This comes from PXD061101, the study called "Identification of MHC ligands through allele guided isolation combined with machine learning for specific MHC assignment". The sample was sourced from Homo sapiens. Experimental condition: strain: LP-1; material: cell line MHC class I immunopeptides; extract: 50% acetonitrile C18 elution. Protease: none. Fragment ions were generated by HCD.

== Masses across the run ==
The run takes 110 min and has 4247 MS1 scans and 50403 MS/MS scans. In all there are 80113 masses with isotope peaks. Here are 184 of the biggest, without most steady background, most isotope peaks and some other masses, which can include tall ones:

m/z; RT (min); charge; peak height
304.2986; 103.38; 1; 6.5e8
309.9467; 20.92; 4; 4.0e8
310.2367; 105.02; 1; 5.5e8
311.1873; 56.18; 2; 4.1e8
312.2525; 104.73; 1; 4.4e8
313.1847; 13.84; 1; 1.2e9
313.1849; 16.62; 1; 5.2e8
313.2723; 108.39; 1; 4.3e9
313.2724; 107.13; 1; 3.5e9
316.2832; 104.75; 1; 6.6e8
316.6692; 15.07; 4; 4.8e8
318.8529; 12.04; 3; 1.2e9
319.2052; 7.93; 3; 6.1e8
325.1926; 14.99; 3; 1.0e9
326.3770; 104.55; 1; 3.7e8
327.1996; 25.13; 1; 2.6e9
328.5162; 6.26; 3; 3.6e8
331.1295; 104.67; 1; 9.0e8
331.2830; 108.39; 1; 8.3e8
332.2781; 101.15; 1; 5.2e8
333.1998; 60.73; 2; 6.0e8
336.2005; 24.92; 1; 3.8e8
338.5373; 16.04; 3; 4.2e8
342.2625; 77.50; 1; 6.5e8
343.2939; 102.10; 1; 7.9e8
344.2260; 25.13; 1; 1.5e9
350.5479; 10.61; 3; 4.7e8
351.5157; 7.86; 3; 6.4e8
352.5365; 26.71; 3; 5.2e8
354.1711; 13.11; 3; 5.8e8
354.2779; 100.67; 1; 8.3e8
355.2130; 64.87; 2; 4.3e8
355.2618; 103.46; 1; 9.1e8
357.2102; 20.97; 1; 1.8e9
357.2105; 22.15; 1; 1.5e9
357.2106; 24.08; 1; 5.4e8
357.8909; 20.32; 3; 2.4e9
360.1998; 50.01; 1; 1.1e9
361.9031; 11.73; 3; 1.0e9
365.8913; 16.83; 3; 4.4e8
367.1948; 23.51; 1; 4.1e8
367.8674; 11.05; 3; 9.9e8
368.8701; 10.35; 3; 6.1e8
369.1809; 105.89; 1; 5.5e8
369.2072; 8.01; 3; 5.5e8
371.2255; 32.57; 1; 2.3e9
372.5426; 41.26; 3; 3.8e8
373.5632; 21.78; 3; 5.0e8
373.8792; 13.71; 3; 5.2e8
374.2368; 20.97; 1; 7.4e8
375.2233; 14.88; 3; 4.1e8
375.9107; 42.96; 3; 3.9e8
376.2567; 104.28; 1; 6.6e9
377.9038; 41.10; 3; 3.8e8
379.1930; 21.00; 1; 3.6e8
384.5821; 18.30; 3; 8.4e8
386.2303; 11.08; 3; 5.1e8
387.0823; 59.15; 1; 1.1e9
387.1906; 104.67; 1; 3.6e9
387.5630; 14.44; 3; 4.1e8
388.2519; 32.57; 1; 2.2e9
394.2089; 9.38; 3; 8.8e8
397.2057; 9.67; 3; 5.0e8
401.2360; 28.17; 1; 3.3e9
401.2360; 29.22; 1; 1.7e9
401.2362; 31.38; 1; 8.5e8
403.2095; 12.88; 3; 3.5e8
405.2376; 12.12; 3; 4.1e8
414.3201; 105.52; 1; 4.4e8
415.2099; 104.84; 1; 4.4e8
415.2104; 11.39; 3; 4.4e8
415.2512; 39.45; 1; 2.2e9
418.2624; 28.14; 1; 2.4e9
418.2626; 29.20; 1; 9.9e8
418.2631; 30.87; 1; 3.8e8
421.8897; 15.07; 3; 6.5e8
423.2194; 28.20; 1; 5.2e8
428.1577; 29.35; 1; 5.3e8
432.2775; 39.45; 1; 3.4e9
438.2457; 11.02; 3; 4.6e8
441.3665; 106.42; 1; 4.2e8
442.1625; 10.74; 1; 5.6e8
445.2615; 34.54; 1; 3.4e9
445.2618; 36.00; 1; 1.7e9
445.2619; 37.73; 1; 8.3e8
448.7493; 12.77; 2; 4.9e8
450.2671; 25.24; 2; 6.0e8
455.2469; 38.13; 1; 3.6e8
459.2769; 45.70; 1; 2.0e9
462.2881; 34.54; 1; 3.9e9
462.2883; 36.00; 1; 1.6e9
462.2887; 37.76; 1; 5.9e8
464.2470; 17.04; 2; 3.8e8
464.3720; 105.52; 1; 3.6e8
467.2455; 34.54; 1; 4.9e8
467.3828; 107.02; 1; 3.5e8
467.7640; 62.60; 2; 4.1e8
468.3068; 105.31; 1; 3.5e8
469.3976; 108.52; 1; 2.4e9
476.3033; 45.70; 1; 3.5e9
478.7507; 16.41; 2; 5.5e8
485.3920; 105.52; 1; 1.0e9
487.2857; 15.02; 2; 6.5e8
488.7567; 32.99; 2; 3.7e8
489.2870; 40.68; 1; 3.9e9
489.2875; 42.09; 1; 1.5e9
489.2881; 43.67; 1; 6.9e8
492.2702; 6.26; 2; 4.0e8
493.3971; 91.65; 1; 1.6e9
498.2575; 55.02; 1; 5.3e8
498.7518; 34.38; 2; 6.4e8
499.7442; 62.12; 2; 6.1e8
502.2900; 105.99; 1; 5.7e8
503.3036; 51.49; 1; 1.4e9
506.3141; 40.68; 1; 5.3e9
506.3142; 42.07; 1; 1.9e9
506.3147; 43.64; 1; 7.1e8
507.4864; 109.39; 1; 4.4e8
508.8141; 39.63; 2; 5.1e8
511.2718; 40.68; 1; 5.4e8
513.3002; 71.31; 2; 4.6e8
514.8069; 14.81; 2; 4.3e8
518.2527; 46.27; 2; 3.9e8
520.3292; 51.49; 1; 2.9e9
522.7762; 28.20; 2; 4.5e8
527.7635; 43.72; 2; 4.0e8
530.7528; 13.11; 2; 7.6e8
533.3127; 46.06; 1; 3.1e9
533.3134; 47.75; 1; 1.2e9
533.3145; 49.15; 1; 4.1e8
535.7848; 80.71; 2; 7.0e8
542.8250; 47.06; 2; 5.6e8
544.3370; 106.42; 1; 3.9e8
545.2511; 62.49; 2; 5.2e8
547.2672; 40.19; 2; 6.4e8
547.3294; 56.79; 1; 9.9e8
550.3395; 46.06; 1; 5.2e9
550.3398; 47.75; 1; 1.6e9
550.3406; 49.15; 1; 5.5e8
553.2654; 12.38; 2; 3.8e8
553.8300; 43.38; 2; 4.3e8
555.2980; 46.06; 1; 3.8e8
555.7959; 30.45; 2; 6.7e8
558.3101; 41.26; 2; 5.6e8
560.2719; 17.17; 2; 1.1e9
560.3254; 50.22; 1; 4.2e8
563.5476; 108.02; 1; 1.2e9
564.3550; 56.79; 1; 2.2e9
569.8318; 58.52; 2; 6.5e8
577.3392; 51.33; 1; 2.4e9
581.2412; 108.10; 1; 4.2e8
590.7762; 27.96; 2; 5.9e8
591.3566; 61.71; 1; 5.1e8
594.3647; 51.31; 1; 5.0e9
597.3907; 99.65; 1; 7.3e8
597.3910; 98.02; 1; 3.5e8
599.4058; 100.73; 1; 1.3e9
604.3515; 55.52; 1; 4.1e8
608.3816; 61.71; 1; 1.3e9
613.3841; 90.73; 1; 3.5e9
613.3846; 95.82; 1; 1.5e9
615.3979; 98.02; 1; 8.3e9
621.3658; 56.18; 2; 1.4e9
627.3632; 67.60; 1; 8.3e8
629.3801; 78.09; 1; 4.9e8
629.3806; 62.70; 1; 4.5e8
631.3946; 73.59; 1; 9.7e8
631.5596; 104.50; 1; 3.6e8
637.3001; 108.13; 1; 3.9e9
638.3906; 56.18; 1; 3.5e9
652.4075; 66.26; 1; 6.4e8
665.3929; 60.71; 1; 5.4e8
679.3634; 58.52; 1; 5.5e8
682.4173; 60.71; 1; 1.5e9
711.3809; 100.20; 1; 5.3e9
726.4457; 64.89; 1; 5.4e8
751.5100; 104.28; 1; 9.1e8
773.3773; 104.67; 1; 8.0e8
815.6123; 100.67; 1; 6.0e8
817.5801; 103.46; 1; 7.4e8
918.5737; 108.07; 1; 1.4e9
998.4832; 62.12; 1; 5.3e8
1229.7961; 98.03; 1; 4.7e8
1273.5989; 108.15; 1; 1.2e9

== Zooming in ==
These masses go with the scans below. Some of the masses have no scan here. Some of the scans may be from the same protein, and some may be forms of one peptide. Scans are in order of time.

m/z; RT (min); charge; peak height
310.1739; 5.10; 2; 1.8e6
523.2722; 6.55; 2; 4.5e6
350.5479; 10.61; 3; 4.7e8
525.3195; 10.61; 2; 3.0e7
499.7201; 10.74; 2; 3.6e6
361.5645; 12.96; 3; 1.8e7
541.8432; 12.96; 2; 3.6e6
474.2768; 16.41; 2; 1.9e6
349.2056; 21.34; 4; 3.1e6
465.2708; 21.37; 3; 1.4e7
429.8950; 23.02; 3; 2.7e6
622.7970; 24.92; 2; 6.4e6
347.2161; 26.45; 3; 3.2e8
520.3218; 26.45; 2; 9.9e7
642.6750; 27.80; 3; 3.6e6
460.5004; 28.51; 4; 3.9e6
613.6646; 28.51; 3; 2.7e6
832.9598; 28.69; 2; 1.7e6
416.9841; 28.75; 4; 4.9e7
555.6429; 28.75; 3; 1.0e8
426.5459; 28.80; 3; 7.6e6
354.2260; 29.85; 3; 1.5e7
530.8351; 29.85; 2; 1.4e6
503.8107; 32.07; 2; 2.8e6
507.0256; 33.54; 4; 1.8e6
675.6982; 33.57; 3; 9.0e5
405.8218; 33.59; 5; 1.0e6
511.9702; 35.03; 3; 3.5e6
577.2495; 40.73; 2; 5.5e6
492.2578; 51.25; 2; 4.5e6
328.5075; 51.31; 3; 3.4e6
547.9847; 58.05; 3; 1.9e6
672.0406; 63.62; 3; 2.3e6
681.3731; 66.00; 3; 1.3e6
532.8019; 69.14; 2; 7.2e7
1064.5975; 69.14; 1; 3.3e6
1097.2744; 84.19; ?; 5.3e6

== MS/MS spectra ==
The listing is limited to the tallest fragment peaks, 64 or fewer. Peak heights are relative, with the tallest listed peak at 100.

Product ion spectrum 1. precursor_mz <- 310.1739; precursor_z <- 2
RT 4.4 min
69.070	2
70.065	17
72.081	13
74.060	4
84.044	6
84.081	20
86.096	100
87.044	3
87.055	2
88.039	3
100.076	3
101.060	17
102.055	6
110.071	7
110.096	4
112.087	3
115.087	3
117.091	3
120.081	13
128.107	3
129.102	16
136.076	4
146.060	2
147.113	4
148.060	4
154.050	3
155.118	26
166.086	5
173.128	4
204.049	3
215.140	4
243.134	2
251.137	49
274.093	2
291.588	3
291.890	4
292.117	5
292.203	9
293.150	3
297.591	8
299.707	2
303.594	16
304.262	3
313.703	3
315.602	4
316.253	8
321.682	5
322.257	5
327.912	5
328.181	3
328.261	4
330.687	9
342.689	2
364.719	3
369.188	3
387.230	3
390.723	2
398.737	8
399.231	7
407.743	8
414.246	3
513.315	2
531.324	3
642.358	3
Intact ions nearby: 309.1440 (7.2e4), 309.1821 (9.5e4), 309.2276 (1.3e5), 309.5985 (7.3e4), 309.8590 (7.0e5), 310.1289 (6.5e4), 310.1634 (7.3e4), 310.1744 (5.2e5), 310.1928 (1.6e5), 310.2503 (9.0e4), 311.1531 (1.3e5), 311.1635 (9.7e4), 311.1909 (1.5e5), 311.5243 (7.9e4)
Marked peaks: no ion series assigned
Sequences that fit: no peptide assigned

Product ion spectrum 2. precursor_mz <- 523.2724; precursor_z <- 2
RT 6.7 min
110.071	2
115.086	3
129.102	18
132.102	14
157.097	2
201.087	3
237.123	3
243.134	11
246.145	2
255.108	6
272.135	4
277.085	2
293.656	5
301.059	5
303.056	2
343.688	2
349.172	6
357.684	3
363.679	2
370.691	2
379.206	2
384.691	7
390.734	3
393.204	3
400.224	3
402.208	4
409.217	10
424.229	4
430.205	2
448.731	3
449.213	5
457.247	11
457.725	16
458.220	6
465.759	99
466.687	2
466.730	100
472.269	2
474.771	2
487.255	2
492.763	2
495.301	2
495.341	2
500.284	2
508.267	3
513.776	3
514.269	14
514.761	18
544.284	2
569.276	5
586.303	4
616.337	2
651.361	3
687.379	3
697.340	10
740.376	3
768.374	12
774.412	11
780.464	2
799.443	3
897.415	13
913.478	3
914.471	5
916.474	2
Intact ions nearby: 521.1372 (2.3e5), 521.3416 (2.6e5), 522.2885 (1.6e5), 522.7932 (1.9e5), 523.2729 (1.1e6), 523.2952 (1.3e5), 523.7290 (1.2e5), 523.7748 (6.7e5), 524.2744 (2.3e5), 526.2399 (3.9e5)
Marked peaks:
- 132.102: y(1) +L
- 616.337: y(5)
- 687.379: y(6) +A
- 774.412: y(7) +S
- 465.759: y(8) 2+ +R
- 272.135: b(2) +DR
- 430.205: b(4) +SA
- 586.303: b(5) +R
- 293.656: b(5) 2+
- 357.684: b(6) 2+ +Q
- 393.204: b(7) 2+ +A
- 457.725: b(8) 2+ +E
- 243.134: y(2)-H2O
- 913.478: y(8)-NH3
- 457.247: y(8)-NH3 2+
- 255.108: b(2)-NH3
- 569.276: b(5)-NH3
- 697.340: b(6)-NH3
- 349.172: b(6)-NH3 2+
- 768.374: b(7)-NH3
- 384.691: b(7)-NH3 2+
- 897.415: b(8)-NH3
- 449.213: b(8)-NH3 2+
- 402.208: a(4)
- 514.269: precursor-H2O 2+
- 514.761: precursor-NH3 2+
- 201.087: int AE
Sequences that fit: {"DRSARQAEL": "99%"}

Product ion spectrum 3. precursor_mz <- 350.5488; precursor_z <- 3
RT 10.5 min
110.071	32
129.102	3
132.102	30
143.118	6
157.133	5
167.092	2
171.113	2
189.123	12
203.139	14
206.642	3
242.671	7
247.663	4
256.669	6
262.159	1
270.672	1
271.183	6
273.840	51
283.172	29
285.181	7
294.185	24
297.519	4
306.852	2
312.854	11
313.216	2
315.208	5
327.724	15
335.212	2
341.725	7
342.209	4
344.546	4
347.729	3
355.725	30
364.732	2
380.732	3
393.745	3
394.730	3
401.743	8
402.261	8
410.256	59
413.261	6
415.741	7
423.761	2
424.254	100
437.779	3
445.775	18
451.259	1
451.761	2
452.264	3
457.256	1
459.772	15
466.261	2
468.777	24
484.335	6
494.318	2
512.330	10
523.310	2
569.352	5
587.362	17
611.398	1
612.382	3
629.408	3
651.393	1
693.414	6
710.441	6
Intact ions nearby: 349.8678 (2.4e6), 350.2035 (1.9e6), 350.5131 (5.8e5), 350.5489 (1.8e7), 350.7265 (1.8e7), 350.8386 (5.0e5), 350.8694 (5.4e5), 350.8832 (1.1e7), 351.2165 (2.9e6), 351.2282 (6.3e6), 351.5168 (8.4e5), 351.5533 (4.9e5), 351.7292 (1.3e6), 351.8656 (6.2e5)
Marked peaks:
- 132.102: y(1) +L
- 203.139: y(2) +A
- 206.642: b(3) 2+ +RVR
- 270.672: b(4) 2+ +Q
- 710.441: b(6) +LG
- 355.725: b(6) 2+
- 424.254: b(7) 2+ +H
- 459.772: b(8) 2+ +A
- 523.310: b(4)-NH3
- 262.159: b(4)-NH3 2+
- 693.414: b(6)-NH3
- 415.741: b(7)-NH3 2+
- 451.259: b(8)-NH3 2+
- 344.546: precursor-H2O 3+
- 110.071: imm(H)
- 451.761: b(8)-NH3 2+ iso1
Sequences that fit: {"RVRQLGHAL": "99%"}

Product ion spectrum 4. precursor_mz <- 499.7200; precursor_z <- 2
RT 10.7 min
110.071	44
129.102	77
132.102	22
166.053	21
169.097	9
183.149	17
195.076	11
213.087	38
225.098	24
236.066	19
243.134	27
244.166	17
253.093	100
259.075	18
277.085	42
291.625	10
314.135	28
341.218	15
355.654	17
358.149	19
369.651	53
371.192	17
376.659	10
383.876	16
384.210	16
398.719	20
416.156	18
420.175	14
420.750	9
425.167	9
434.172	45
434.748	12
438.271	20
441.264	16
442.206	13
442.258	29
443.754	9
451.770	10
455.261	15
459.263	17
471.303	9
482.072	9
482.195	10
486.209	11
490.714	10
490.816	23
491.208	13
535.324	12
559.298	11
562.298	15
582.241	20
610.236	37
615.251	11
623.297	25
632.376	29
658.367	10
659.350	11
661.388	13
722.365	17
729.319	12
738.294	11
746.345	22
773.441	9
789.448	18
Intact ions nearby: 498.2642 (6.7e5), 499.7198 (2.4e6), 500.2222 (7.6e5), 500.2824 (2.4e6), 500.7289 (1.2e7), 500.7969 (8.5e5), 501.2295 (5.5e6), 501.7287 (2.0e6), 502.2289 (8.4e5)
Marked peaks:
- 132.102: y(1) +L
- 746.345: y(6)
- 442.206: y(7) 2+ +H
- 253.093: b(2) +DH
- 416.156: b(3) +Y
- 610.236: b(5) +GH
- 738.294: b(6) +Q
- 369.651: b(6) 2+
- 434.172: b(7) 2+ +E
- 243.134: y(2)-H2O
- 371.192: y(3)-H2O
- 729.319: y(6)-NH3
- 425.167: b(7)-H2O 2+
- 225.098: a(2)
- 582.241: a(5)
- 490.714: precursor-H2O 2+
- 491.208: precursor-NH3 2+
- 358.149: int HYG
- 486.209: int YGHQ
- 110.071: imm(H)
Sequences that fit: {"DHYGHQEL": "99%"}

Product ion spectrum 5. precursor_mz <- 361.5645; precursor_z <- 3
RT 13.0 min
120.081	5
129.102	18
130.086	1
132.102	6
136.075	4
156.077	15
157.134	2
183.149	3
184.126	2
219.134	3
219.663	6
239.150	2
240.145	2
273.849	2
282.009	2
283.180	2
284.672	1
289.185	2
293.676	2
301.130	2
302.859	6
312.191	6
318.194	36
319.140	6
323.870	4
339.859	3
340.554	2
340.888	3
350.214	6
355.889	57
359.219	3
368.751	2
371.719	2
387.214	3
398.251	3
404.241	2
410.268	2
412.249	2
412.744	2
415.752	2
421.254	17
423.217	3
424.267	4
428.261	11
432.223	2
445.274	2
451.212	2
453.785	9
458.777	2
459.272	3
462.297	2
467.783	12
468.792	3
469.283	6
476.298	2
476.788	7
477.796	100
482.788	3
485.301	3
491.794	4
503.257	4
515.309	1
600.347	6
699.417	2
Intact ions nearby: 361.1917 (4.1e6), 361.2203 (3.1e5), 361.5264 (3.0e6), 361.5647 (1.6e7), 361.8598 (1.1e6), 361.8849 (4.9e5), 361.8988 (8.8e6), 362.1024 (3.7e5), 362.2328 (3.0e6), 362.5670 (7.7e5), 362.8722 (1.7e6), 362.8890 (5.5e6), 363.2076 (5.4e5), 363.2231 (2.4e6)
Marked peaks:
- 132.102: y(1) +L
- 219.134: y(2) +S
- 600.347: y(5) +PRQ
- 699.417: y(6) +V
- 350.214: y(6) 2+
- 428.261: y(7) 2+ +R
- 477.796: y(8) 2+ +V
- 368.751: b(6) 2+
- 476.298: b(8) 2+ +QS
- 468.792: y(8)-H2O 2+
- 469.283: y(8)-NH3 2+
- 184.126: b(3)-NH3 2+
- 424.267: b(7)-NH3 2+
- 467.783: b(8)-NH3 2+
- 355.889: precursor-NH3 3+
Sequences that fit: {"KVRVPRQSL": "99%"}

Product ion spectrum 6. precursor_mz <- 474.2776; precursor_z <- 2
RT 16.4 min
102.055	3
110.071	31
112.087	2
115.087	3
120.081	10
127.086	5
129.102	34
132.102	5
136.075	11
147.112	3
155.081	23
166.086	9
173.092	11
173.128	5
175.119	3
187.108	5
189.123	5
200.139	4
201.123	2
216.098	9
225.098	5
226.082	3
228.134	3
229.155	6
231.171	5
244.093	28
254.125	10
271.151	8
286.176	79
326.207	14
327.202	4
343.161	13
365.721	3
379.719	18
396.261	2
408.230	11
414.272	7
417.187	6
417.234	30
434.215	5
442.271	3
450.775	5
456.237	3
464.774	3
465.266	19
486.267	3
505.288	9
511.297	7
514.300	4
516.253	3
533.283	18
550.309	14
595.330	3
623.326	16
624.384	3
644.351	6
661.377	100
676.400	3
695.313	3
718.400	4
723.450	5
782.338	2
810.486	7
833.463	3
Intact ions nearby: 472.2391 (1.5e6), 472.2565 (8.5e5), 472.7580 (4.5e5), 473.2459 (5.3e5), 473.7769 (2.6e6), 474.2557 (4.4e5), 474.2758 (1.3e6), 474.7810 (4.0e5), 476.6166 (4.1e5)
Marked peaks: no ion series assigned
Sequences that fit: no reliable match

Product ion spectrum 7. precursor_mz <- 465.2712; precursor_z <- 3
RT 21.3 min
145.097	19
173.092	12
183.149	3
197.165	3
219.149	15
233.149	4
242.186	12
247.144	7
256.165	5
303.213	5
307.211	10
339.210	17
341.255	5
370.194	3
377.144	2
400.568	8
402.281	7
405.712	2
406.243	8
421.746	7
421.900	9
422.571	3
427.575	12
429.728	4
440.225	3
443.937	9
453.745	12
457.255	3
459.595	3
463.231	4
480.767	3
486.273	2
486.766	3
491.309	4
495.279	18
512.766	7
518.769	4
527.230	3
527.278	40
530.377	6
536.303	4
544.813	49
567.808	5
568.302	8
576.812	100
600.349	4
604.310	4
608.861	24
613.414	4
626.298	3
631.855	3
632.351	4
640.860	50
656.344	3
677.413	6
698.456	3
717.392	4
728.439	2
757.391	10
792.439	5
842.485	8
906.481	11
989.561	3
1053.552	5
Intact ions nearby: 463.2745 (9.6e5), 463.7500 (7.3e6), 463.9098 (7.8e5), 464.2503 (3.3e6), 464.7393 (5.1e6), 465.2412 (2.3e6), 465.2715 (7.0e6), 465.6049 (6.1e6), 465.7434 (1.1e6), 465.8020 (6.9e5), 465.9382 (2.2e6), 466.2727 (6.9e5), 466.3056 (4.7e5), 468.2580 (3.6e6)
Marked peaks:
- 303.213: y(2) +RK
- 402.281: y(3) +V
- 530.377: y(4) +K
- 677.413: y(5) +M(ox)
- 339.210: y(5) 2+
- 792.439: y(6) +D
- 906.481: y(7) +N
- 453.745: y(7) 2+
- 1053.552: y(8) +F
- 527.278: y(8) 2+
- 576.812: y(9) 2+ +V
- 640.860: y(10) 2+ +K
- 427.575: y(10) 3+
- 242.186: b(2) +IK
- 341.255: b(3) +V
- 717.392: b(6) +FND
- 613.414: y(5)-CH4SO
- 307.211: y(5)-CH4SO 2+
- 728.439: y(6)-CH4SO
- 842.485: y(7)-CH4SO
- 421.746: y(7)-CH4SO 2+
- 495.279: y(8)-CH4SO 2+
- 518.769: y(8)-NH3 2+
- 544.813: y(9)-CH4SO 2+
- 567.808: y(9)-H2O 2+
- 568.302: y(9)-NH3 2+
- 608.861: y(10)-CH4SO 2+
- 631.855: y(10)-H2O 2+
- 632.351: y(10)-NH3 2+
- 443.937: precursor-CH4SO 3+
- 459.595: precursor-NH3 3+
- 219.149: int VF-CO
- 247.144: int VF
- 377.144: int FND
Sequences that fit: {"IKVFNDM(ox)KVRK": "99%"}

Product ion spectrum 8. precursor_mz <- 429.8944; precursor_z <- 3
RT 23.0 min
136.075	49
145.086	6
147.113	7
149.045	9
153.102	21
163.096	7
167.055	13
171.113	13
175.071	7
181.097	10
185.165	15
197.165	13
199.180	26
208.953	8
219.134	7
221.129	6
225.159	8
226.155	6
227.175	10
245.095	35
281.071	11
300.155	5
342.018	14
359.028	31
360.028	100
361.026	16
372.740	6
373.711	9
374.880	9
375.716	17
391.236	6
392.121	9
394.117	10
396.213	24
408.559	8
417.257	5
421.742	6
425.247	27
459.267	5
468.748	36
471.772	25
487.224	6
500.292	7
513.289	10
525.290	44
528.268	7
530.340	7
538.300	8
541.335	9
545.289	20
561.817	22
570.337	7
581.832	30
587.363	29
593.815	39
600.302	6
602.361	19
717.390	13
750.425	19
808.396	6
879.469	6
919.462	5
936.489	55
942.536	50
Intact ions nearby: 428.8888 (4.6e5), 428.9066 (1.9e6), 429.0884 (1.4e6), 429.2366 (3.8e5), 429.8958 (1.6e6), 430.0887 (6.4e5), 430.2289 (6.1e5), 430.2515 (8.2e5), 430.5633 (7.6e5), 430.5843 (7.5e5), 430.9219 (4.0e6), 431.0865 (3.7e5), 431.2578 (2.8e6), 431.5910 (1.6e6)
Marked peaks:
- 219.134: y(2) +SL
- 602.361: y(5) +VRQ
- 717.390: y(6) +D
- 942.536: y(8) +PK
- 471.772: y(8) 2+
- 545.289: y(9) 2+ +M(ox)
- 593.815: y(10) 2+ +P
- 396.213: y(10) 3+
- 513.289: y(9)-CH4SO 2+
- 561.817: y(10)-CH4SO 2+
- 181.097: b(2)-H2O
- 171.113: a(2)
Sequences that fit: {"TPM(ox)PKDVRQSL": "99%"}

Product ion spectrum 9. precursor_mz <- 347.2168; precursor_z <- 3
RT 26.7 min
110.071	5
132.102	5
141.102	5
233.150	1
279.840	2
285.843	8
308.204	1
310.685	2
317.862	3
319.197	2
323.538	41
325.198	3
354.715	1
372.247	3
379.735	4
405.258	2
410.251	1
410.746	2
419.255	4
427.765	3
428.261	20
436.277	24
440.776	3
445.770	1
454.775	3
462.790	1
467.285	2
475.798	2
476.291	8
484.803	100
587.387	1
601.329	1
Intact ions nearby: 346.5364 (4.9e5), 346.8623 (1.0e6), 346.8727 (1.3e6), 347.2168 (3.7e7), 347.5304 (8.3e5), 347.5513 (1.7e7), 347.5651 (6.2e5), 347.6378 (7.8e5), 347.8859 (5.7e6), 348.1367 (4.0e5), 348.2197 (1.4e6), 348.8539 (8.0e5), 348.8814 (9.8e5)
Marked peaks:
- 132.102: y(1) +L
- 233.150: y(2) +T
- 587.387: y(5) +VRV
- 372.247: y(6) 2+ +R
- 436.277: y(7) 2+ +Q
- 484.803: y(8) 2+ +P
- 323.538: y(8) 3+
- 354.715: b(6) 2+
- 454.775: b(8) 2+ +VT
- 427.765: y(7)-NH3 2+
- 475.798: y(8)-H2O 2+
- 476.291: y(8)-NH3 2+
- 445.770: b(8)-H2O 2+
- 141.102: a(2)
Sequences that fit: {"APQRVRVTL": "99%"}

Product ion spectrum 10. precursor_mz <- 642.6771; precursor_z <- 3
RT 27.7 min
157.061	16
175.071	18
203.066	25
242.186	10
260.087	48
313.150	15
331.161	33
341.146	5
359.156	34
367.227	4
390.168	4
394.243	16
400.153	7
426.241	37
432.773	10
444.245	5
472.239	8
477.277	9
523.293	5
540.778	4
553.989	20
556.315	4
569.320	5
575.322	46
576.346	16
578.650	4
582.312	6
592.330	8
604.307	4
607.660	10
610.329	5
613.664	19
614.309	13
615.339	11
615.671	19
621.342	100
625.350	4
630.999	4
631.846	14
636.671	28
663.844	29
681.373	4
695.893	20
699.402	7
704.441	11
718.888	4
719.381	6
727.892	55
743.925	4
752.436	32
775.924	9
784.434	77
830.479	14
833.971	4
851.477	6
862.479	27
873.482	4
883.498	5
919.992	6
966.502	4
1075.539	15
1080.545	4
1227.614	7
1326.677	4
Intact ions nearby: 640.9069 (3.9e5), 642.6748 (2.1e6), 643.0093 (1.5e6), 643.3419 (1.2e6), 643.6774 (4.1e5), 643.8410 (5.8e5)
Marked peaks:
- 477.277: y(4)
- 576.346: y(5) +V
- 704.441: y(6) +K
- 851.477: y(7) +M(ox)
- 426.241: y(7) 2+
- 966.502: y(8) +D
- 1080.545: y(9) +N
- 540.778: y(9) 2+
- 1227.614: y(10) +F
- 614.309: y(10) 2+
- 1326.677: y(11) +V
- 663.844: y(11) 2+
- 727.892: y(12) 2+ +K
- 784.434: y(13) 2+ +I
- 833.971: y(14) 2+ +V
- 556.315: y(14) 3+
- 862.479: y(15) 2+ +G
- 575.322: y(15) 3+
- 919.992: y(16) 2+ +D
- 613.664: y(16) 3+
- 203.066: b(2) +SD
- 260.087: b(3) +G
- 359.156: b(4) +V
- 472.239: b(5) +I
- 699.402: b(7) +KV
- 1075.539: b(10) +FND
- 394.243: y(7)-CH4SO 2+
- 582.312: y(10)-CH4SO 2+
- 631.846: y(11)-CH4SO 2+
- 695.893: y(12)-CH4SO 2+
- 718.888: y(12)-H2O 2+
- 719.381: y(12)-NH3 2+
- 752.436: y(13)-CH4SO 2+
- 775.924: y(13)-NH3 2+
- 830.479: y(15)-CH4SO 2+
- 341.146: b(4)-H2O
- 175.071: a(2)
- 331.161: a(4)
- 444.245: a(5)
- 621.342: precursor-CH4SO 3+
- 636.671: precursor-H2O 3+
- 242.186: int IK
Sequences that fit: {"SDGVIKVFNDM(ox)KVRKSS": "99%"}

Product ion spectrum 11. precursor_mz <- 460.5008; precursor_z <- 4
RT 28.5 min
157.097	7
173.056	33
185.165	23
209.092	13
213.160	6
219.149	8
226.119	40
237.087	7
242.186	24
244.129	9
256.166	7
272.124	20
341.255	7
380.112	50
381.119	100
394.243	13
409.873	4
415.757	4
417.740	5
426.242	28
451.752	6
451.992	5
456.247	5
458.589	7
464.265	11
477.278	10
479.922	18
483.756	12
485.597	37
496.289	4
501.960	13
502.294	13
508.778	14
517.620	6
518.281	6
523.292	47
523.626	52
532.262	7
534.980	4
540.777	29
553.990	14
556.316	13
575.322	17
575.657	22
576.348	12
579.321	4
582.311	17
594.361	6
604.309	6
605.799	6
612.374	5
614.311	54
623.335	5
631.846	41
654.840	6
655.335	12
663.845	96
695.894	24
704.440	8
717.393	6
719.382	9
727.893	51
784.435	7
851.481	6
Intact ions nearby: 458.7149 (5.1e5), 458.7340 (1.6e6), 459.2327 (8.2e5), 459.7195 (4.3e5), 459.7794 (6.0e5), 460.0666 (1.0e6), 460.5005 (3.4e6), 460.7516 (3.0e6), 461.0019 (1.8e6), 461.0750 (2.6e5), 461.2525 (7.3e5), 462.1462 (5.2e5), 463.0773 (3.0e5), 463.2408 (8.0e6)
Against scan 10, the neutral mass is about 87.04 Da lighter. Recurring here: that scan's y(7) 2+, y(9) 2+, y(10) 2+, y(11) 2+, y(12) 2+, y(13) 2+, y(14) 3+ and y(15) 3+. Shifted by that mass: that scan's b(3) to 173.056 (b(2) here), b(4) to 272.124 (b(3) here), b(7) to 612.374 (b(6) here).
Marked peaks:
- 477.278: y(4)
- 576.348: y(5) +V
- 704.440: y(6) +K
- 851.481: y(7) +M(ox)
- 426.242: y(7) 2+
- 483.756: y(8) 2+ +D
- 540.777: y(9) 2+ +N
- 614.311: y(10) 2+ +F
- 409.873: y(10) 3+
- 663.845: y(11) 2+ +V
- 727.893: y(12) 2+ +K
- 485.597: y(12) 3+
- 784.435: y(13) 2+ +I
- 523.292: y(13) 3+
- 556.316: y(14) 3+ +V
- 575.322: y(15) 3+ +G
- 173.056: b(2) +DG
- 272.124: b(3) +V
- 612.374: b(6) +IKV
- 394.243: y(7)-CH4SO 2+
- 508.778: y(9)-CH4SO 2+
- 532.262: y(9)-NH3 2+
- 582.311: y(10)-CH4SO 2+
- 605.799: y(10)-NH3 2+
- 631.846: y(11)-CH4SO 2+
- 654.840: y(11)-H2O 2+
- 655.335: y(11)-NH3 2+
- 695.894: y(12)-CH4SO 2+
- 719.382: y(12)-NH3 2+
- 594.361: b(6)-H2O
- 244.129: a(3)
- 456.247: precursor-NH3 4+
- 157.097: int GV
- 185.165: int VI-CO
- 213.160: int VI
- 242.186: int IK
- 341.255: int VIK
- 523.626: y(13) 3+ iso1
- 575.657: y(15) 3+ iso1
Sequences that fit: {"DGVIKVFNDM(ox)KVRKSS": "99%"}

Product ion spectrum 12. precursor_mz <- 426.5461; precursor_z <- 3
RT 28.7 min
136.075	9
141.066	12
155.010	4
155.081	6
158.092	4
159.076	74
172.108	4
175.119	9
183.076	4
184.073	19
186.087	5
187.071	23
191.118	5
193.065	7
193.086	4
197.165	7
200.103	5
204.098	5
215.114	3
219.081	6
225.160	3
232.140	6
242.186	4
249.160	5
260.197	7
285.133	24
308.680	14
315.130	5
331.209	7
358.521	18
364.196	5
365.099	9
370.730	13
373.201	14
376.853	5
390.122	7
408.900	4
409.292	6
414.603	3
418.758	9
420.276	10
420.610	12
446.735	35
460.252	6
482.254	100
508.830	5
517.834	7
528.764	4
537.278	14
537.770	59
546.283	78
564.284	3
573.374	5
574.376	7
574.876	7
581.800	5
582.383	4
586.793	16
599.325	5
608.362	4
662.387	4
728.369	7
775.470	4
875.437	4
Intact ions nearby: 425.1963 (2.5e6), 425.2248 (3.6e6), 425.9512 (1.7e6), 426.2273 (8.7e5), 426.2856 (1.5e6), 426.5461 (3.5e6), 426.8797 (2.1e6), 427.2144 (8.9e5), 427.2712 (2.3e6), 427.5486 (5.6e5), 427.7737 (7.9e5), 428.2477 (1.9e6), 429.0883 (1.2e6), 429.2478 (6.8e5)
Marked peaks:
- 175.119: y(1) +R
- 232.140: y(2) +G
- 331.209: y(3) +V
- 460.252: y(4) +E
- 308.680: y(5) 2+ +R
- 373.201: y(6) 2+ +E
- 446.735: y(7) 2+ +F
- 482.254: y(8) 2+ +A
- 546.283: y(9) 2+ +Q
- 581.800: y(10) 2+ +A
- 187.071: b(2) +DA
- 315.130: b(3) +Q
- 158.092: y(1)-NH3
- 215.114: y(2)-NH3
- 599.325: y(5)-NH3
- 728.369: y(6)-NH3
- 364.196: y(6)-H2O 2+
- 875.437: y(7)-NH3
- 537.278: y(9)-H2O 2+
- 537.770: y(9)-NH3 2+
- 159.076: a(2)
- 172.108: int AQ-CO
- 200.103: int AQ
Sequences that fit: {"DAQAFEREVGR": "99%"}

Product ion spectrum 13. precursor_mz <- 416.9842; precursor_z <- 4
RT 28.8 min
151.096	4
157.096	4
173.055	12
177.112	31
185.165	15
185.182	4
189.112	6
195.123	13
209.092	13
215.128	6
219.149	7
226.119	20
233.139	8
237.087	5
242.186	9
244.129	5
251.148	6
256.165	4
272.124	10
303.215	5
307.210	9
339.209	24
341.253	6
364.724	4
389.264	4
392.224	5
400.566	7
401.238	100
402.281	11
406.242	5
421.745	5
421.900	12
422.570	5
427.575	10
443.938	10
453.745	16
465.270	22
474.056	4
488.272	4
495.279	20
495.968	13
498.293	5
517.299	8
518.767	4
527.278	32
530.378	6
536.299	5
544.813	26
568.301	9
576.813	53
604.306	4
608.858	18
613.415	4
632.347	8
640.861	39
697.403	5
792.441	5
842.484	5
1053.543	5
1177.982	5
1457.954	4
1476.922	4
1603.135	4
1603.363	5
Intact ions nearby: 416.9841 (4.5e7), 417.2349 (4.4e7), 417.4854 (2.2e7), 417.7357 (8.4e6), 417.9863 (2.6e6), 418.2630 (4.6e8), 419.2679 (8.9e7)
Against scan 11, this peptide measures about 174.07 Da lighter. Shared peaks include that scan's b(2) and b(3). Shifted by that mass, divided by the ion's charge: scan 11's y(4) to 303.215 (y(2) here), y(5) to 402.281 (y(3) here), y(6) to 530.378 (y(4) here), y(7) 2+ to 339.209 (y(5) 2+ here), y(9) 2+ to 453.745 (y(7) 2+ here).
Marked peaks:
- 303.215: y(2) +RK
- 402.281: y(3) +V
- 530.378: y(4) +K
- 339.209: y(5) 2+ +M(ox)
- 792.441: y(6) +D
- 453.745: y(7) 2+ +N
- 1053.543: y(8) +F
- 527.278: y(8) 2+
- 576.813: y(9) 2+ +V
- 640.861: y(10) 2+ +K
- 427.575: y(10) 3+
- 697.403: y(11) 2+ +I
- 465.270: y(11) 3+
- 498.293: y(12) 3+ +V
- 517.299: y(13) 3+ +G
- 173.055: b(2) +DG
- 272.124: b(3) +V
- 613.415: y(5)-CH4SO
- 307.210: y(5)-CH4SO 2+
- 842.484: y(7)-CH4SO
- 421.745: y(7)-CH4SO 2+
- 495.279: y(8)-CH4SO 2+
- 518.767: y(8)-NH3 2+
- 544.813: y(9)-CH4SO 2+
- 568.301: y(9)-NH3 2+
- 608.858: y(10)-CH4SO 2+
- 632.347: y(10)-NH3 2+
- 244.129: a(3)
- 341.253: int VIK
Sequences that fit: {"DGVIKVFNDM(ox)KVRK": "99%"}

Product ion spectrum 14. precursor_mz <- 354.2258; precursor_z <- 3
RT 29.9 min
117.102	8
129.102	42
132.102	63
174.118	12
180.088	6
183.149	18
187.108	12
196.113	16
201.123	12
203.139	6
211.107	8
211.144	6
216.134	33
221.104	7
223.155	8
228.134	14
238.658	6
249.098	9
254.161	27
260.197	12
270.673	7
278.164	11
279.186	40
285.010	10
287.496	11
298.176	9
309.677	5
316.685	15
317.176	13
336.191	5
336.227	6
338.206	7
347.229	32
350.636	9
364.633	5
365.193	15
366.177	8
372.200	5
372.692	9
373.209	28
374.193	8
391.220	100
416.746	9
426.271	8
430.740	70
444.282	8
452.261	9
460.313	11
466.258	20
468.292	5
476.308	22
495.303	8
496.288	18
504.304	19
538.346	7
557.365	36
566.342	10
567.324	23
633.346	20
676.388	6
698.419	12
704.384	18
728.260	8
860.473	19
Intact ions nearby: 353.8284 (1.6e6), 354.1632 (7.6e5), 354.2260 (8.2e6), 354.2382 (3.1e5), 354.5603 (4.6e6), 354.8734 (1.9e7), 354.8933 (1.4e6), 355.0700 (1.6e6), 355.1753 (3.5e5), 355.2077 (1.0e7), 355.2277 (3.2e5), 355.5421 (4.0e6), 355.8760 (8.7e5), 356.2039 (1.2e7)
Marked peaks:
- 132.102: y(1) +L
- 260.197: y(2) +K
- 347.229: y(3) +S
- 174.118: y(3) 2+
- 460.313: y(4) +I
- 557.365: y(5) +P
- 279.186: y(5) 2+
- 254.161: b(2) +RP
- 391.220: b(3) +H
- 196.113: b(3) 2+
- 504.304: b(4) +I
- 270.673: y(5)-NH3 2+
- 373.209: b(3)-H2O
- 374.193: b(3)-NH3
- 187.108: b(3)-H2O 2+
- 476.308: a(4)
- 183.149: int IP-CO
- 201.123: int IS
- 211.144: int IP
- 216.134: int SK
- 298.176: int PIS
- 426.271: int PISK
Sequences that fit: {"RPHIPISKL": "99%"}

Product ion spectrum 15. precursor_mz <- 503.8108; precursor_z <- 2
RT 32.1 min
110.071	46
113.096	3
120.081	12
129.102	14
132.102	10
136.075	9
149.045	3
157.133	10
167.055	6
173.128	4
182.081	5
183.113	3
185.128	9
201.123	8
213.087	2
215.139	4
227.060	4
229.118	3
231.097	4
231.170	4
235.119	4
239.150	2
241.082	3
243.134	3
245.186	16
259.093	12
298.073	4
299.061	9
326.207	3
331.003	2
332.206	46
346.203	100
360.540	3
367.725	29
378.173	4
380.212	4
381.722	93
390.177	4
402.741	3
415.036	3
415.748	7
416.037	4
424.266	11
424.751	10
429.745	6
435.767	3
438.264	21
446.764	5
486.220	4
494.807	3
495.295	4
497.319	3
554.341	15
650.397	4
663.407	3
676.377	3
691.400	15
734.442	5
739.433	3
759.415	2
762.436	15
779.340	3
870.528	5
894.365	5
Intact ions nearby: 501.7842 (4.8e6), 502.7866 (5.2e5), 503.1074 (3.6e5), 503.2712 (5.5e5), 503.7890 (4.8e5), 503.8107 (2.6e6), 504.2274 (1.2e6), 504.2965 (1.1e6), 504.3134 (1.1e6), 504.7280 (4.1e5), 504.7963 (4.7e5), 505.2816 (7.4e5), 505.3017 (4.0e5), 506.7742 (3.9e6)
Marked peaks:
- 132.102: y(1) +L
- 245.186: y(2) +L
- 497.319: b(4)
- 554.341: b(5) +G
- 691.400: b(6) +H
- 346.203: b(6) 2+
- 762.436: b(7) +A
- 381.722: b(7) 2+
- 438.264: b(8) 2+ +L
- 239.150: b(2)-NH3
- 663.407: a(6)
- 734.442: a(7)
- 494.807: precursor-H2O 2+
- 495.295: precursor-NH3 2+
- 157.133: int AL-CO
- 185.128: int AL
- 110.071: imm(H)
Sequences that fit: {"VRQLGHALL": "98%"}

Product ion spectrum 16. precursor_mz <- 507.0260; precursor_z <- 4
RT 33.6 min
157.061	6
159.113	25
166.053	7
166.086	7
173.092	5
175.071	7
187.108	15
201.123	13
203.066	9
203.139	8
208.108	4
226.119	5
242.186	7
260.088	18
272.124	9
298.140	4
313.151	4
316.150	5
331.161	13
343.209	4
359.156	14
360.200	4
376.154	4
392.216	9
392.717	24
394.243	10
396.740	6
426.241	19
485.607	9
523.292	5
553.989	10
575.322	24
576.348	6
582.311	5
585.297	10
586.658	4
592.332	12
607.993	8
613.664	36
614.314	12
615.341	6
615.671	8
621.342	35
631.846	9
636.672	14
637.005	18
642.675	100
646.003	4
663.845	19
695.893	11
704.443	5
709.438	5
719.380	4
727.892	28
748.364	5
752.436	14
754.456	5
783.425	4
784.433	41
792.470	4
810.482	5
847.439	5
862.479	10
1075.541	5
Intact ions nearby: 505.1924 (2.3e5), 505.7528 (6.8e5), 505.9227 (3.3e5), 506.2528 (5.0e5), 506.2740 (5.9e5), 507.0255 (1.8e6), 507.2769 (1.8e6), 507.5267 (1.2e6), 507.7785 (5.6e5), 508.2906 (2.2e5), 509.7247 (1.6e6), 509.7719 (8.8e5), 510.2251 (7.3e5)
Compared with scan 10, this peptide measures about 99.07 Da heavier. Shared peaks include that scan's y(7) 2+, y(10) 2+, y(11) 2+, y(12) 2+, y(13) 2+, y(15) 2+, y(15) 3+ and y(16) 3+. Shifted by that mass: that scan's b(3) to 359.156 (b(4) here).
Marked peaks:
- 576.348: y(5)
- 704.443: y(6) +K
- 426.241: y(7) 2+ +M(ox)
- 614.314: y(10) 2+ +FND
- 663.845: y(11) 2+ +V
- 727.892: y(12) 2+ +K
- 784.433: y(13) 2+ +I
- 523.292: y(13) 3+
- 862.479: y(15) 2+ +GV
- 575.322: y(15) 3+
- 613.664: y(16) 3+ +D
- 642.675: y(17) 3+ +S
- 187.108: b(2) +VS
- 359.156: b(4) +DG
- 175.071: y(2)-H2O
- 394.243: y(7)-CH4SO 2+
- 582.311: y(10)-CH4SO 2+
- 631.846: y(11)-CH4SO 2+
- 695.893: y(12)-CH4SO 2+
- 719.380: y(12)-NH3 2+
- 752.436: y(13)-CH4SO 2+
- 159.113: a(2)
- 331.161: a(4)
- 203.066: int SD
- 242.186: int IK
- 260.088: int SDG
- 272.124: int DGV
Sequences that fit: {"VSDGVIKVFNDM(ox)KVRKSS": "99%"}

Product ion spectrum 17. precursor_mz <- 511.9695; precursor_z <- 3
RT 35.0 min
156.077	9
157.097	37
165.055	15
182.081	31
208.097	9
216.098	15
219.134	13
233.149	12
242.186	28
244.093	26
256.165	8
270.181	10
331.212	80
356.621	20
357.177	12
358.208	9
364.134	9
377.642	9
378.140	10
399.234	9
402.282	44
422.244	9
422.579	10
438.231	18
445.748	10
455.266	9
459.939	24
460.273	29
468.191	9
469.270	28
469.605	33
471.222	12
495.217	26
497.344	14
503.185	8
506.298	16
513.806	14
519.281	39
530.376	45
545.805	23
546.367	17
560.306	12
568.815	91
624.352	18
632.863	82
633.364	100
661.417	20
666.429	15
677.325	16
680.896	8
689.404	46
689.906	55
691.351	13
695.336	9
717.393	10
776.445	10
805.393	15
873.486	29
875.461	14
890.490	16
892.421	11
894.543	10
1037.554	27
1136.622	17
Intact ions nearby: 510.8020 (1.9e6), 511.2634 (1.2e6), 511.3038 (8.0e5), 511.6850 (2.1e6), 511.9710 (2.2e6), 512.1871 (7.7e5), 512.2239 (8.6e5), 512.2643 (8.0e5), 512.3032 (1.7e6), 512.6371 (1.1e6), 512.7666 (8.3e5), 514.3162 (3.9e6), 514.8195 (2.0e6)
Compared with scan 13, this peptide measures about 131.02 Da lighter. Shared peaks include scan 13's y(3) and y(4). Moved by the same mass: that scan's y(6) to 661.417 (y(5) here).
Marked peaks:
- 402.282: y(3) +VRK
- 530.376: y(4) +K
- 661.417: y(5) +M
- 331.212: y(5) 2+
- 776.445: y(6) +D
- 890.490: y(7) +N
- 445.748: y(7) 2+
- 1037.554: y(8) +F
- 519.281: y(8) 2+
- 1136.622: y(9) +V
- 568.815: y(9) 2+
- 632.863: y(10) 2+ +K
- 422.244: y(10) 3+
- 689.404: y(11) 2+ +I
- 459.939: y(11) 3+
- 157.097: b(2) +GV
- 270.181: b(3) +I
- 497.344: b(5) +KV
- 873.486: b(8) +FND
- 560.306: y(9)-NH3 2+
- 624.352: y(10)-NH3 2+
- 680.896: y(11)-NH3 2+
- 242.186: a(3)
- 506.298: precursor-NH3 3+
- 422.579: y(10) 3+ iso1
- 460.273: y(11) 3+ iso1
- 633.364: y(10) 2+ iso1
- 689.906: y(11) 2+ iso1
Sequences that fit: {"GVIKVFNDMKVRK": "99%"}

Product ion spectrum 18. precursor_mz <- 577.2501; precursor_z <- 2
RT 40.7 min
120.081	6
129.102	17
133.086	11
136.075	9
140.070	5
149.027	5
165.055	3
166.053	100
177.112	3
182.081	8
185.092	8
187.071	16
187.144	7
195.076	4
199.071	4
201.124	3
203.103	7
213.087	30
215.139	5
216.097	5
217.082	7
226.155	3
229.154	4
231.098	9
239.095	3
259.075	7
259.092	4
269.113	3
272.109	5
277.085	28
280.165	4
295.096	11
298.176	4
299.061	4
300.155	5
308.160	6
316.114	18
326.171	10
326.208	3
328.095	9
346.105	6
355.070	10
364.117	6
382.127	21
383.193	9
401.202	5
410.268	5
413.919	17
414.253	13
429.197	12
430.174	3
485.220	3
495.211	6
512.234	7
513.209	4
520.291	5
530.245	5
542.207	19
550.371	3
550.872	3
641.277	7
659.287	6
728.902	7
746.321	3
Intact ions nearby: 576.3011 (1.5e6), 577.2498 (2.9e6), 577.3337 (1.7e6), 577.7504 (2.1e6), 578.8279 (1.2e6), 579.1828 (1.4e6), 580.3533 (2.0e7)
Marked peaks:
- 166.053: y(1) +M(ox)
- 295.096: y(2) +E
- 382.127: y(3) +S
- 495.211: y(4) +I
- 231.098: b(2) +ET
- 401.202: b(4) +IG
- 530.245: b(5) +E
- 659.287: b(6) +E
- 277.085: y(2)-H2O
- 364.117: y(3)-H2O
- 746.321: y(7)-CH4SO
- 213.087: b(2)-H2O
- 326.171: b(3)-H2O
- 383.193: b(4)-H2O
- 512.234: b(5)-H2O
- 641.277: b(6)-H2O
- 203.103: a(2)
- 187.071: int GE
- 187.144: int TI-CO
- 199.071: int SE-H2O
- 201.124: int IS
- 215.139: int TI
- 217.082: int SE
- 259.092: int EE
- 300.155: int IGE
- 316.114: int GEE
- 429.197: int IGEE
Sequences that fit: {"ETIGEEISEM(ox)": "99%"}

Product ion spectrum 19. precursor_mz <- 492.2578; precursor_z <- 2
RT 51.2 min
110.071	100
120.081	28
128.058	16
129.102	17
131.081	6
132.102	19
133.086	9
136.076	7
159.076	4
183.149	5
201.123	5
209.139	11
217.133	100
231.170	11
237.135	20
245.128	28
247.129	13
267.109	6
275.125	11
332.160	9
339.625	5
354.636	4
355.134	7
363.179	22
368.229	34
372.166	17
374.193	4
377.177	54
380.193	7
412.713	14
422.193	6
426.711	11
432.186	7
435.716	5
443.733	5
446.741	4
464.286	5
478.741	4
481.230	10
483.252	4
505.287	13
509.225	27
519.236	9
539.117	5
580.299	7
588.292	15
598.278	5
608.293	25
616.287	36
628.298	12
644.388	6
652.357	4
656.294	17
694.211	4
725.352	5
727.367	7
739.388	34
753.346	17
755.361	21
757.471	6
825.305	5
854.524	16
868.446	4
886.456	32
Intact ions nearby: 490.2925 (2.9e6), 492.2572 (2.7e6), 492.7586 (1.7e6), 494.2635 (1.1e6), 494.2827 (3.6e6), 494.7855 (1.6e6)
Marked peaks:
- 132.102: y(1) +L
- 231.170: y(2) +V
- 368.229: y(3) +H
- 505.287: y(4) +H
- 652.357: y(5) +F
- 739.388: y(6) +S
- 886.456: y(7) +F
- 443.733: y(7) 2+
- 245.128: b(2) +PF
- 332.160: b(3) +S
- 616.287: b(5) +FH
- 753.346: b(6) +H
- 377.177: b(6) 2+
- 426.711: b(7) 2+ +V
- 868.446: y(7)-H2O
- 598.278: b(5)-H2O
- 217.133: a(2)
- 588.292: a(5)
- 725.352: a(6)
- 483.252: precursor-H2O 2+
- 209.139: int HV-CO
- 237.135: int HV
- 247.129: int HH-CO
- 275.125: int HH
- 372.166: int SFH
- 374.193: int HHV
- 422.193: int FHH
- 509.225: int SFHH
- 519.236: int FSFH
- 110.071: imm(H)
- 120.081: imm(F)
Sequences that fit: {"PFSFHHVL": "99%"}

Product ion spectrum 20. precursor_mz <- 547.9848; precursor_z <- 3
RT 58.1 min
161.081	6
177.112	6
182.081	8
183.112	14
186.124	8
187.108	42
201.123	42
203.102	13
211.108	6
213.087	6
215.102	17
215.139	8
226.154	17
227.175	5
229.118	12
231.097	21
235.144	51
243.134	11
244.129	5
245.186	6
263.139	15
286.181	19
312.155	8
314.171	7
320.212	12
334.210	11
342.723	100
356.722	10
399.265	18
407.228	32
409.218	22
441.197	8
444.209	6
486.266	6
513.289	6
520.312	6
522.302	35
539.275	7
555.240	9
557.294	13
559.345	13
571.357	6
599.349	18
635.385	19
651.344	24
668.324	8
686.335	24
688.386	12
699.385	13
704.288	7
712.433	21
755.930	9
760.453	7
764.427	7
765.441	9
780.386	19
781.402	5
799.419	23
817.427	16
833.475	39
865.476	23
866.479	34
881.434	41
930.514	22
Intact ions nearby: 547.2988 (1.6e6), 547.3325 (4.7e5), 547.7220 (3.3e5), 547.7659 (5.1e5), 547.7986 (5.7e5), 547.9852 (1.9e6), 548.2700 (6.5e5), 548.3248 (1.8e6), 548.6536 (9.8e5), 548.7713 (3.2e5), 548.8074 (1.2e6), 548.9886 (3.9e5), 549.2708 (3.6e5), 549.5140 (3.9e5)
Marked peaks:
- 245.186: y(2) +IL
- 559.345: y(5) +GKE
- 688.386: y(6) +E
- 817.427: y(7) +E
- 409.218: y(7) 2+
- 930.514: y(8) +L
- 522.302: y(9) 2+ +I
- 244.129: b(2) +DK
- 486.266: b(4) +KN
- 599.349: b(5) +I
- 712.433: b(6) +I
- 356.722: b(6) 2+
- 699.385: b(12) 2+
- 755.930: b(13) 2+ +I
- 227.175: y(2)-H2O
- 799.419: y(7)-H2O
- 571.357: a(5)
- 444.209: int EEGK
Sequences that fit: {"DKKNIILEEGKEIL": "99%"}

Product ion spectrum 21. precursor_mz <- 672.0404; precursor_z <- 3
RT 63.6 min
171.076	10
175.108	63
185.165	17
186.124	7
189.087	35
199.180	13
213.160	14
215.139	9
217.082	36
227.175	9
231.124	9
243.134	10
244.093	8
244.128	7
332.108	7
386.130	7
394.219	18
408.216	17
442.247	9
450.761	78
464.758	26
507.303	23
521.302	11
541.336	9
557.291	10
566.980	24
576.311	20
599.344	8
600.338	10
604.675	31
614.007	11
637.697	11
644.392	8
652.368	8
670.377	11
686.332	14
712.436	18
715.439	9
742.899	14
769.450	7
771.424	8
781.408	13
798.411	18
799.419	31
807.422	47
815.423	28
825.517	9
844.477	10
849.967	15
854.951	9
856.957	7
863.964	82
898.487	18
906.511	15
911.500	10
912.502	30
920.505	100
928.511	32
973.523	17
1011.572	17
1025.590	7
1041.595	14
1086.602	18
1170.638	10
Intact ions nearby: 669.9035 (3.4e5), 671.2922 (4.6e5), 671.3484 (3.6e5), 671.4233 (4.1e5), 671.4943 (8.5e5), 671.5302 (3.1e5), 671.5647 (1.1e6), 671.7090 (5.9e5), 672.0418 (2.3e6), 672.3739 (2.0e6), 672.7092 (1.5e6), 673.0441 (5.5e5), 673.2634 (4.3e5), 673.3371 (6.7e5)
Marked peaks:
- 175.108: y(2) +VG
- 715.439: y(7)
- 844.477: y(8) +E
- 973.523: y(9) +E
- 1086.602: y(10) +L
- 217.082: b(2) +SE
- 332.108: b(3) +D
- 815.423: b(7)
- 408.216: b(7) 2+
- 928.511: b(8) +I
- 464.758: b(8) 2+
- 1041.595: b(9) +L
- 521.302: b(9) 2+
- 1170.638: b(10) +E
- 742.899: b(13) 2+ +EGK
- 807.422: b(14) 2+ +E
- 863.964: b(15) 2+ +I
- 920.505: b(16) 2+ +L
- 769.450: y(14)-NH3 2+
- 854.951: b(15)-H2O 2+
- 189.087: a(2)
- 185.165: int LV-CO
- 186.124: int GK
- 199.180: int II-CO
- 213.160: int LV
- 215.139: int LE-CO
- 227.175: int II
- 243.134: int LE
- 244.128: int DK
Sequences that fit: {"SEDKKNIILEEGKEILVG": "99%"}

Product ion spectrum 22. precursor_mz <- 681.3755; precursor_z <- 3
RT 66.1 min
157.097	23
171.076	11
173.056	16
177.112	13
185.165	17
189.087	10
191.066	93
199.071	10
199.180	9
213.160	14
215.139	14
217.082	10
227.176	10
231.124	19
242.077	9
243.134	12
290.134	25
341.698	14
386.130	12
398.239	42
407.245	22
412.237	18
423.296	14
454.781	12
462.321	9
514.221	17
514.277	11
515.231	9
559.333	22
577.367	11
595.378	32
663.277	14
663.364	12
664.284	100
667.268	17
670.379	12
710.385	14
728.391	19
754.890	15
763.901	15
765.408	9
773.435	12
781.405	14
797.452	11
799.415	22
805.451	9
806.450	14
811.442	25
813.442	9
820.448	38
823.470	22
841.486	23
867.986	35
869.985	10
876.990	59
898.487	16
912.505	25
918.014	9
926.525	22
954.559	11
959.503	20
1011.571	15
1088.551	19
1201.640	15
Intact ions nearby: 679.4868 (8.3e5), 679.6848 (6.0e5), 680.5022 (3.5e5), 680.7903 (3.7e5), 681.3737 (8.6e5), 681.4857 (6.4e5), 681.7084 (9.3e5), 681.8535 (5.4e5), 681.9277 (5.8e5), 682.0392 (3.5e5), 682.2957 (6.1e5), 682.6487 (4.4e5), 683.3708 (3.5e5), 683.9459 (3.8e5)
Marked peaks:
- 191.066: y(2) +GD
- 290.134: y(3) +V
- 773.435: y(7)
- 959.503: y(9) +EG
- 1088.551: y(10) +E
- 1201.640: y(11) +L
- 728.391: b(6)
- 841.486: b(7) +I
- 954.559: b(8) +L
- 763.901: b(13) 2+
- 820.448: b(14) 2+ +I
- 876.990: b(15) 2+ +L
- 926.525: b(16) 2+ +V
- 173.056: y(2)-H2O
- 813.442: y(8)-NH3
- 710.385: b(6)-H2O
- 823.470: b(7)-H2O
- 412.237: b(7)-H2O 2+
- 754.890: b(13)-H2O 2+
- 811.442: b(14)-H2O 2+
- 867.986: b(15)-H2O 2+
- 918.014: b(16)-NH3 2+
- 217.082: a(2)
- 157.097: int VG
- 185.165: int LV-CO
- 199.180: int II-CO
- 213.160: int LV
- 215.139: int LE-CO
- 227.176: int II
- 243.134: int LE
Sequences that fit: {"EDKKNIILEEGKEILVGD": "90%"}

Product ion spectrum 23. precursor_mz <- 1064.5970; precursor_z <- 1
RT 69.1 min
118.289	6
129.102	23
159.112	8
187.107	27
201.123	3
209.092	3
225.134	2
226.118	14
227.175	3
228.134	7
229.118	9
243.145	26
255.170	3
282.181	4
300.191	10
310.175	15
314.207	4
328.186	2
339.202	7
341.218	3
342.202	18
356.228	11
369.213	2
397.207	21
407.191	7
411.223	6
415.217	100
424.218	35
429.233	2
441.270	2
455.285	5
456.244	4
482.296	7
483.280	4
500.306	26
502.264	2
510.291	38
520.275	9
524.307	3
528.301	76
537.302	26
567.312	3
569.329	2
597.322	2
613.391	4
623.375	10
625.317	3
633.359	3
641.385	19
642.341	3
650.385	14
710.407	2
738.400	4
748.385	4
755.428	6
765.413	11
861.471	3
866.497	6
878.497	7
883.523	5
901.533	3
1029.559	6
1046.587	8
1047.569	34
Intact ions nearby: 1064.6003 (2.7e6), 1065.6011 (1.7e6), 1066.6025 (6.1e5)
Marked peaks:
- 310.175: y(2) +KY
- 424.218: y(3) +N
- 537.302: y(4) +I
- 650.385: y(5) +I
- 765.413: y(6) +D
- 878.497: y(7) +I
- 187.107: b(2) +SV
- 300.191: b(3) +I
- 415.217: b(4) +D
- 528.301: b(5) +I
- 641.385: b(6) +I
- 755.428: b(7) +N
- 883.523: b(8) +K
- 520.275: y(4)-NH3
- 633.359: y(5)-NH3
- 748.385: y(6)-NH3
- 861.471: y(7)-NH3
- 397.207: b(4)-H2O
- 510.291: b(5)-H2O
- 623.375: b(6)-H2O
- 738.400: b(7)-NH3
- 866.497: b(8)-NH3
- 159.112: a(2)
- 500.306: a(5)
- 613.391: a(6)
- 1046.587: precursor-H2O
- 1047.569: precursor-NH3
- 201.123: int ID-CO
- 227.175: int II
- 228.134: int IN
- 229.118: int ID
- 243.145: int NK
- 328.186: int VID
- 341.218: int IIN
- 342.202: int IDI
- 356.228: int INK
- 441.270: int VIDI
- 455.285: int IDII
- 456.244: int DIIN
Sequences that fit: {"SVIDIINKY": "99%"}

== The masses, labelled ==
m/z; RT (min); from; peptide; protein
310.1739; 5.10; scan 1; unknown; -
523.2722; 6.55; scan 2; DRSARQAEL; ACOX3
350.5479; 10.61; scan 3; RVRQLGHAL; ITGB7
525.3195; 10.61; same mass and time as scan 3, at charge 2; RVRQLGHAL; ITGB7
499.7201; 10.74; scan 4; DHYGHQEL; KBTBD8
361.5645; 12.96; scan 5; KVRVPRQSL; ACOX3
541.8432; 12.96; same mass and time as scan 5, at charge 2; KVRVPRQSL; ACOX3
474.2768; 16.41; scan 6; unknown; -
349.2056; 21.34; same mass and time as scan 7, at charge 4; IKVFNDM(ox)KVRK; CFL1 (or a close relative)
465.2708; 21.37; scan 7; IKVFNDM(ox)KVRK; CFL1 (or a close relative)
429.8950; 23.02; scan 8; TPM(ox)PKDVRQSL; DIAPH3
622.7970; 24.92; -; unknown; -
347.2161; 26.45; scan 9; APQRVRVTL; ITGB7
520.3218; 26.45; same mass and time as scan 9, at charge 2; APQRVRVTL; ITGB7
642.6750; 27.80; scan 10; SDGVIKVFNDM(ox)KVRKSS; CFL1
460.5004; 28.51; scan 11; DGVIKVFNDM(ox)KVRKSS; CFL1
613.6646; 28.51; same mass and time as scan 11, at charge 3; DGVIKVFNDM(ox)KVRKSS; CFL1
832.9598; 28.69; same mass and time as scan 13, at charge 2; DGVIKVFNDM(ox)KVRK; CFL1
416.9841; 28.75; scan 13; DGVIKVFNDM(ox)KVRK; CFL1
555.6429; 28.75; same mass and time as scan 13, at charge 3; DGVIKVFNDM(ox)KVRK; CFL1
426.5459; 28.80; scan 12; DAQAFEREVGR; ITGB7
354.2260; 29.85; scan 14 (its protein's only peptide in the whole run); RPHIPISKL; UBASH3B (rests on one peptide)
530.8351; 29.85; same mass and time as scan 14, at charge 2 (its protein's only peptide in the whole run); RPHIPISKL; UBASH3B (rests on one peptide)
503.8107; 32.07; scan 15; VRQLGHALL; ITGB7
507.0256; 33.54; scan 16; VSDGVIKVFNDM(ox)KVRKSS; CFL1
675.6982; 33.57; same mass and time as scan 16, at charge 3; VSDGVIKVFNDM(ox)KVRKSS; CFL1
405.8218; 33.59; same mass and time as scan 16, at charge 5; VSDGVIKVFNDM(ox)KVRKSS; CFL1
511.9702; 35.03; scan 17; GVIKVFNDMKVRK; CFL1
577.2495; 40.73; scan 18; ETIGEEISEM(ox); FBXO38
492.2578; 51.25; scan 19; PFSFHHVL; ITGB7
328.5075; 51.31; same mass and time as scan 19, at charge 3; PFSFHHVL; ITGB7
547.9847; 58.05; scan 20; DKKNIILEEGKEIL; CFL1
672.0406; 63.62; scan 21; SEDKKNIILEEGKEILVG; CFL1
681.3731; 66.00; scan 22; EDKKNIILEEGKEILVGD; CFL1
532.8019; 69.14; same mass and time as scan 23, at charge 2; SVIDIINKY; PLCL2
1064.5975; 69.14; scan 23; SVIDIINKY; PLCL2
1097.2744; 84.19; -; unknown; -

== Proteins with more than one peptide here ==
- Scans 2 and 5: 2 peptides of Peroxisomal acyl-coenzyme A oxidase 3 (ACOX3, O15254). These scans cover residues 265-273 and 388-396 of its 700 residues.
- Scans 3, 9, 12, 15 and 19: 5 peptides of Integrin beta-7 (ITGB7, P26010). These scans cover residues 124-132, 170-179, 226-233 and 238-248 of its 798 residues.
- Scans 7, 10, 11, 13, 16, 17, 20, 21 and 22: 9 peptides of Cofilin-1 (CFL1, P23528). These scans cover residues 7-24 and 41-59 of its 166 residues. 1 of the peptides could also come from a close relative.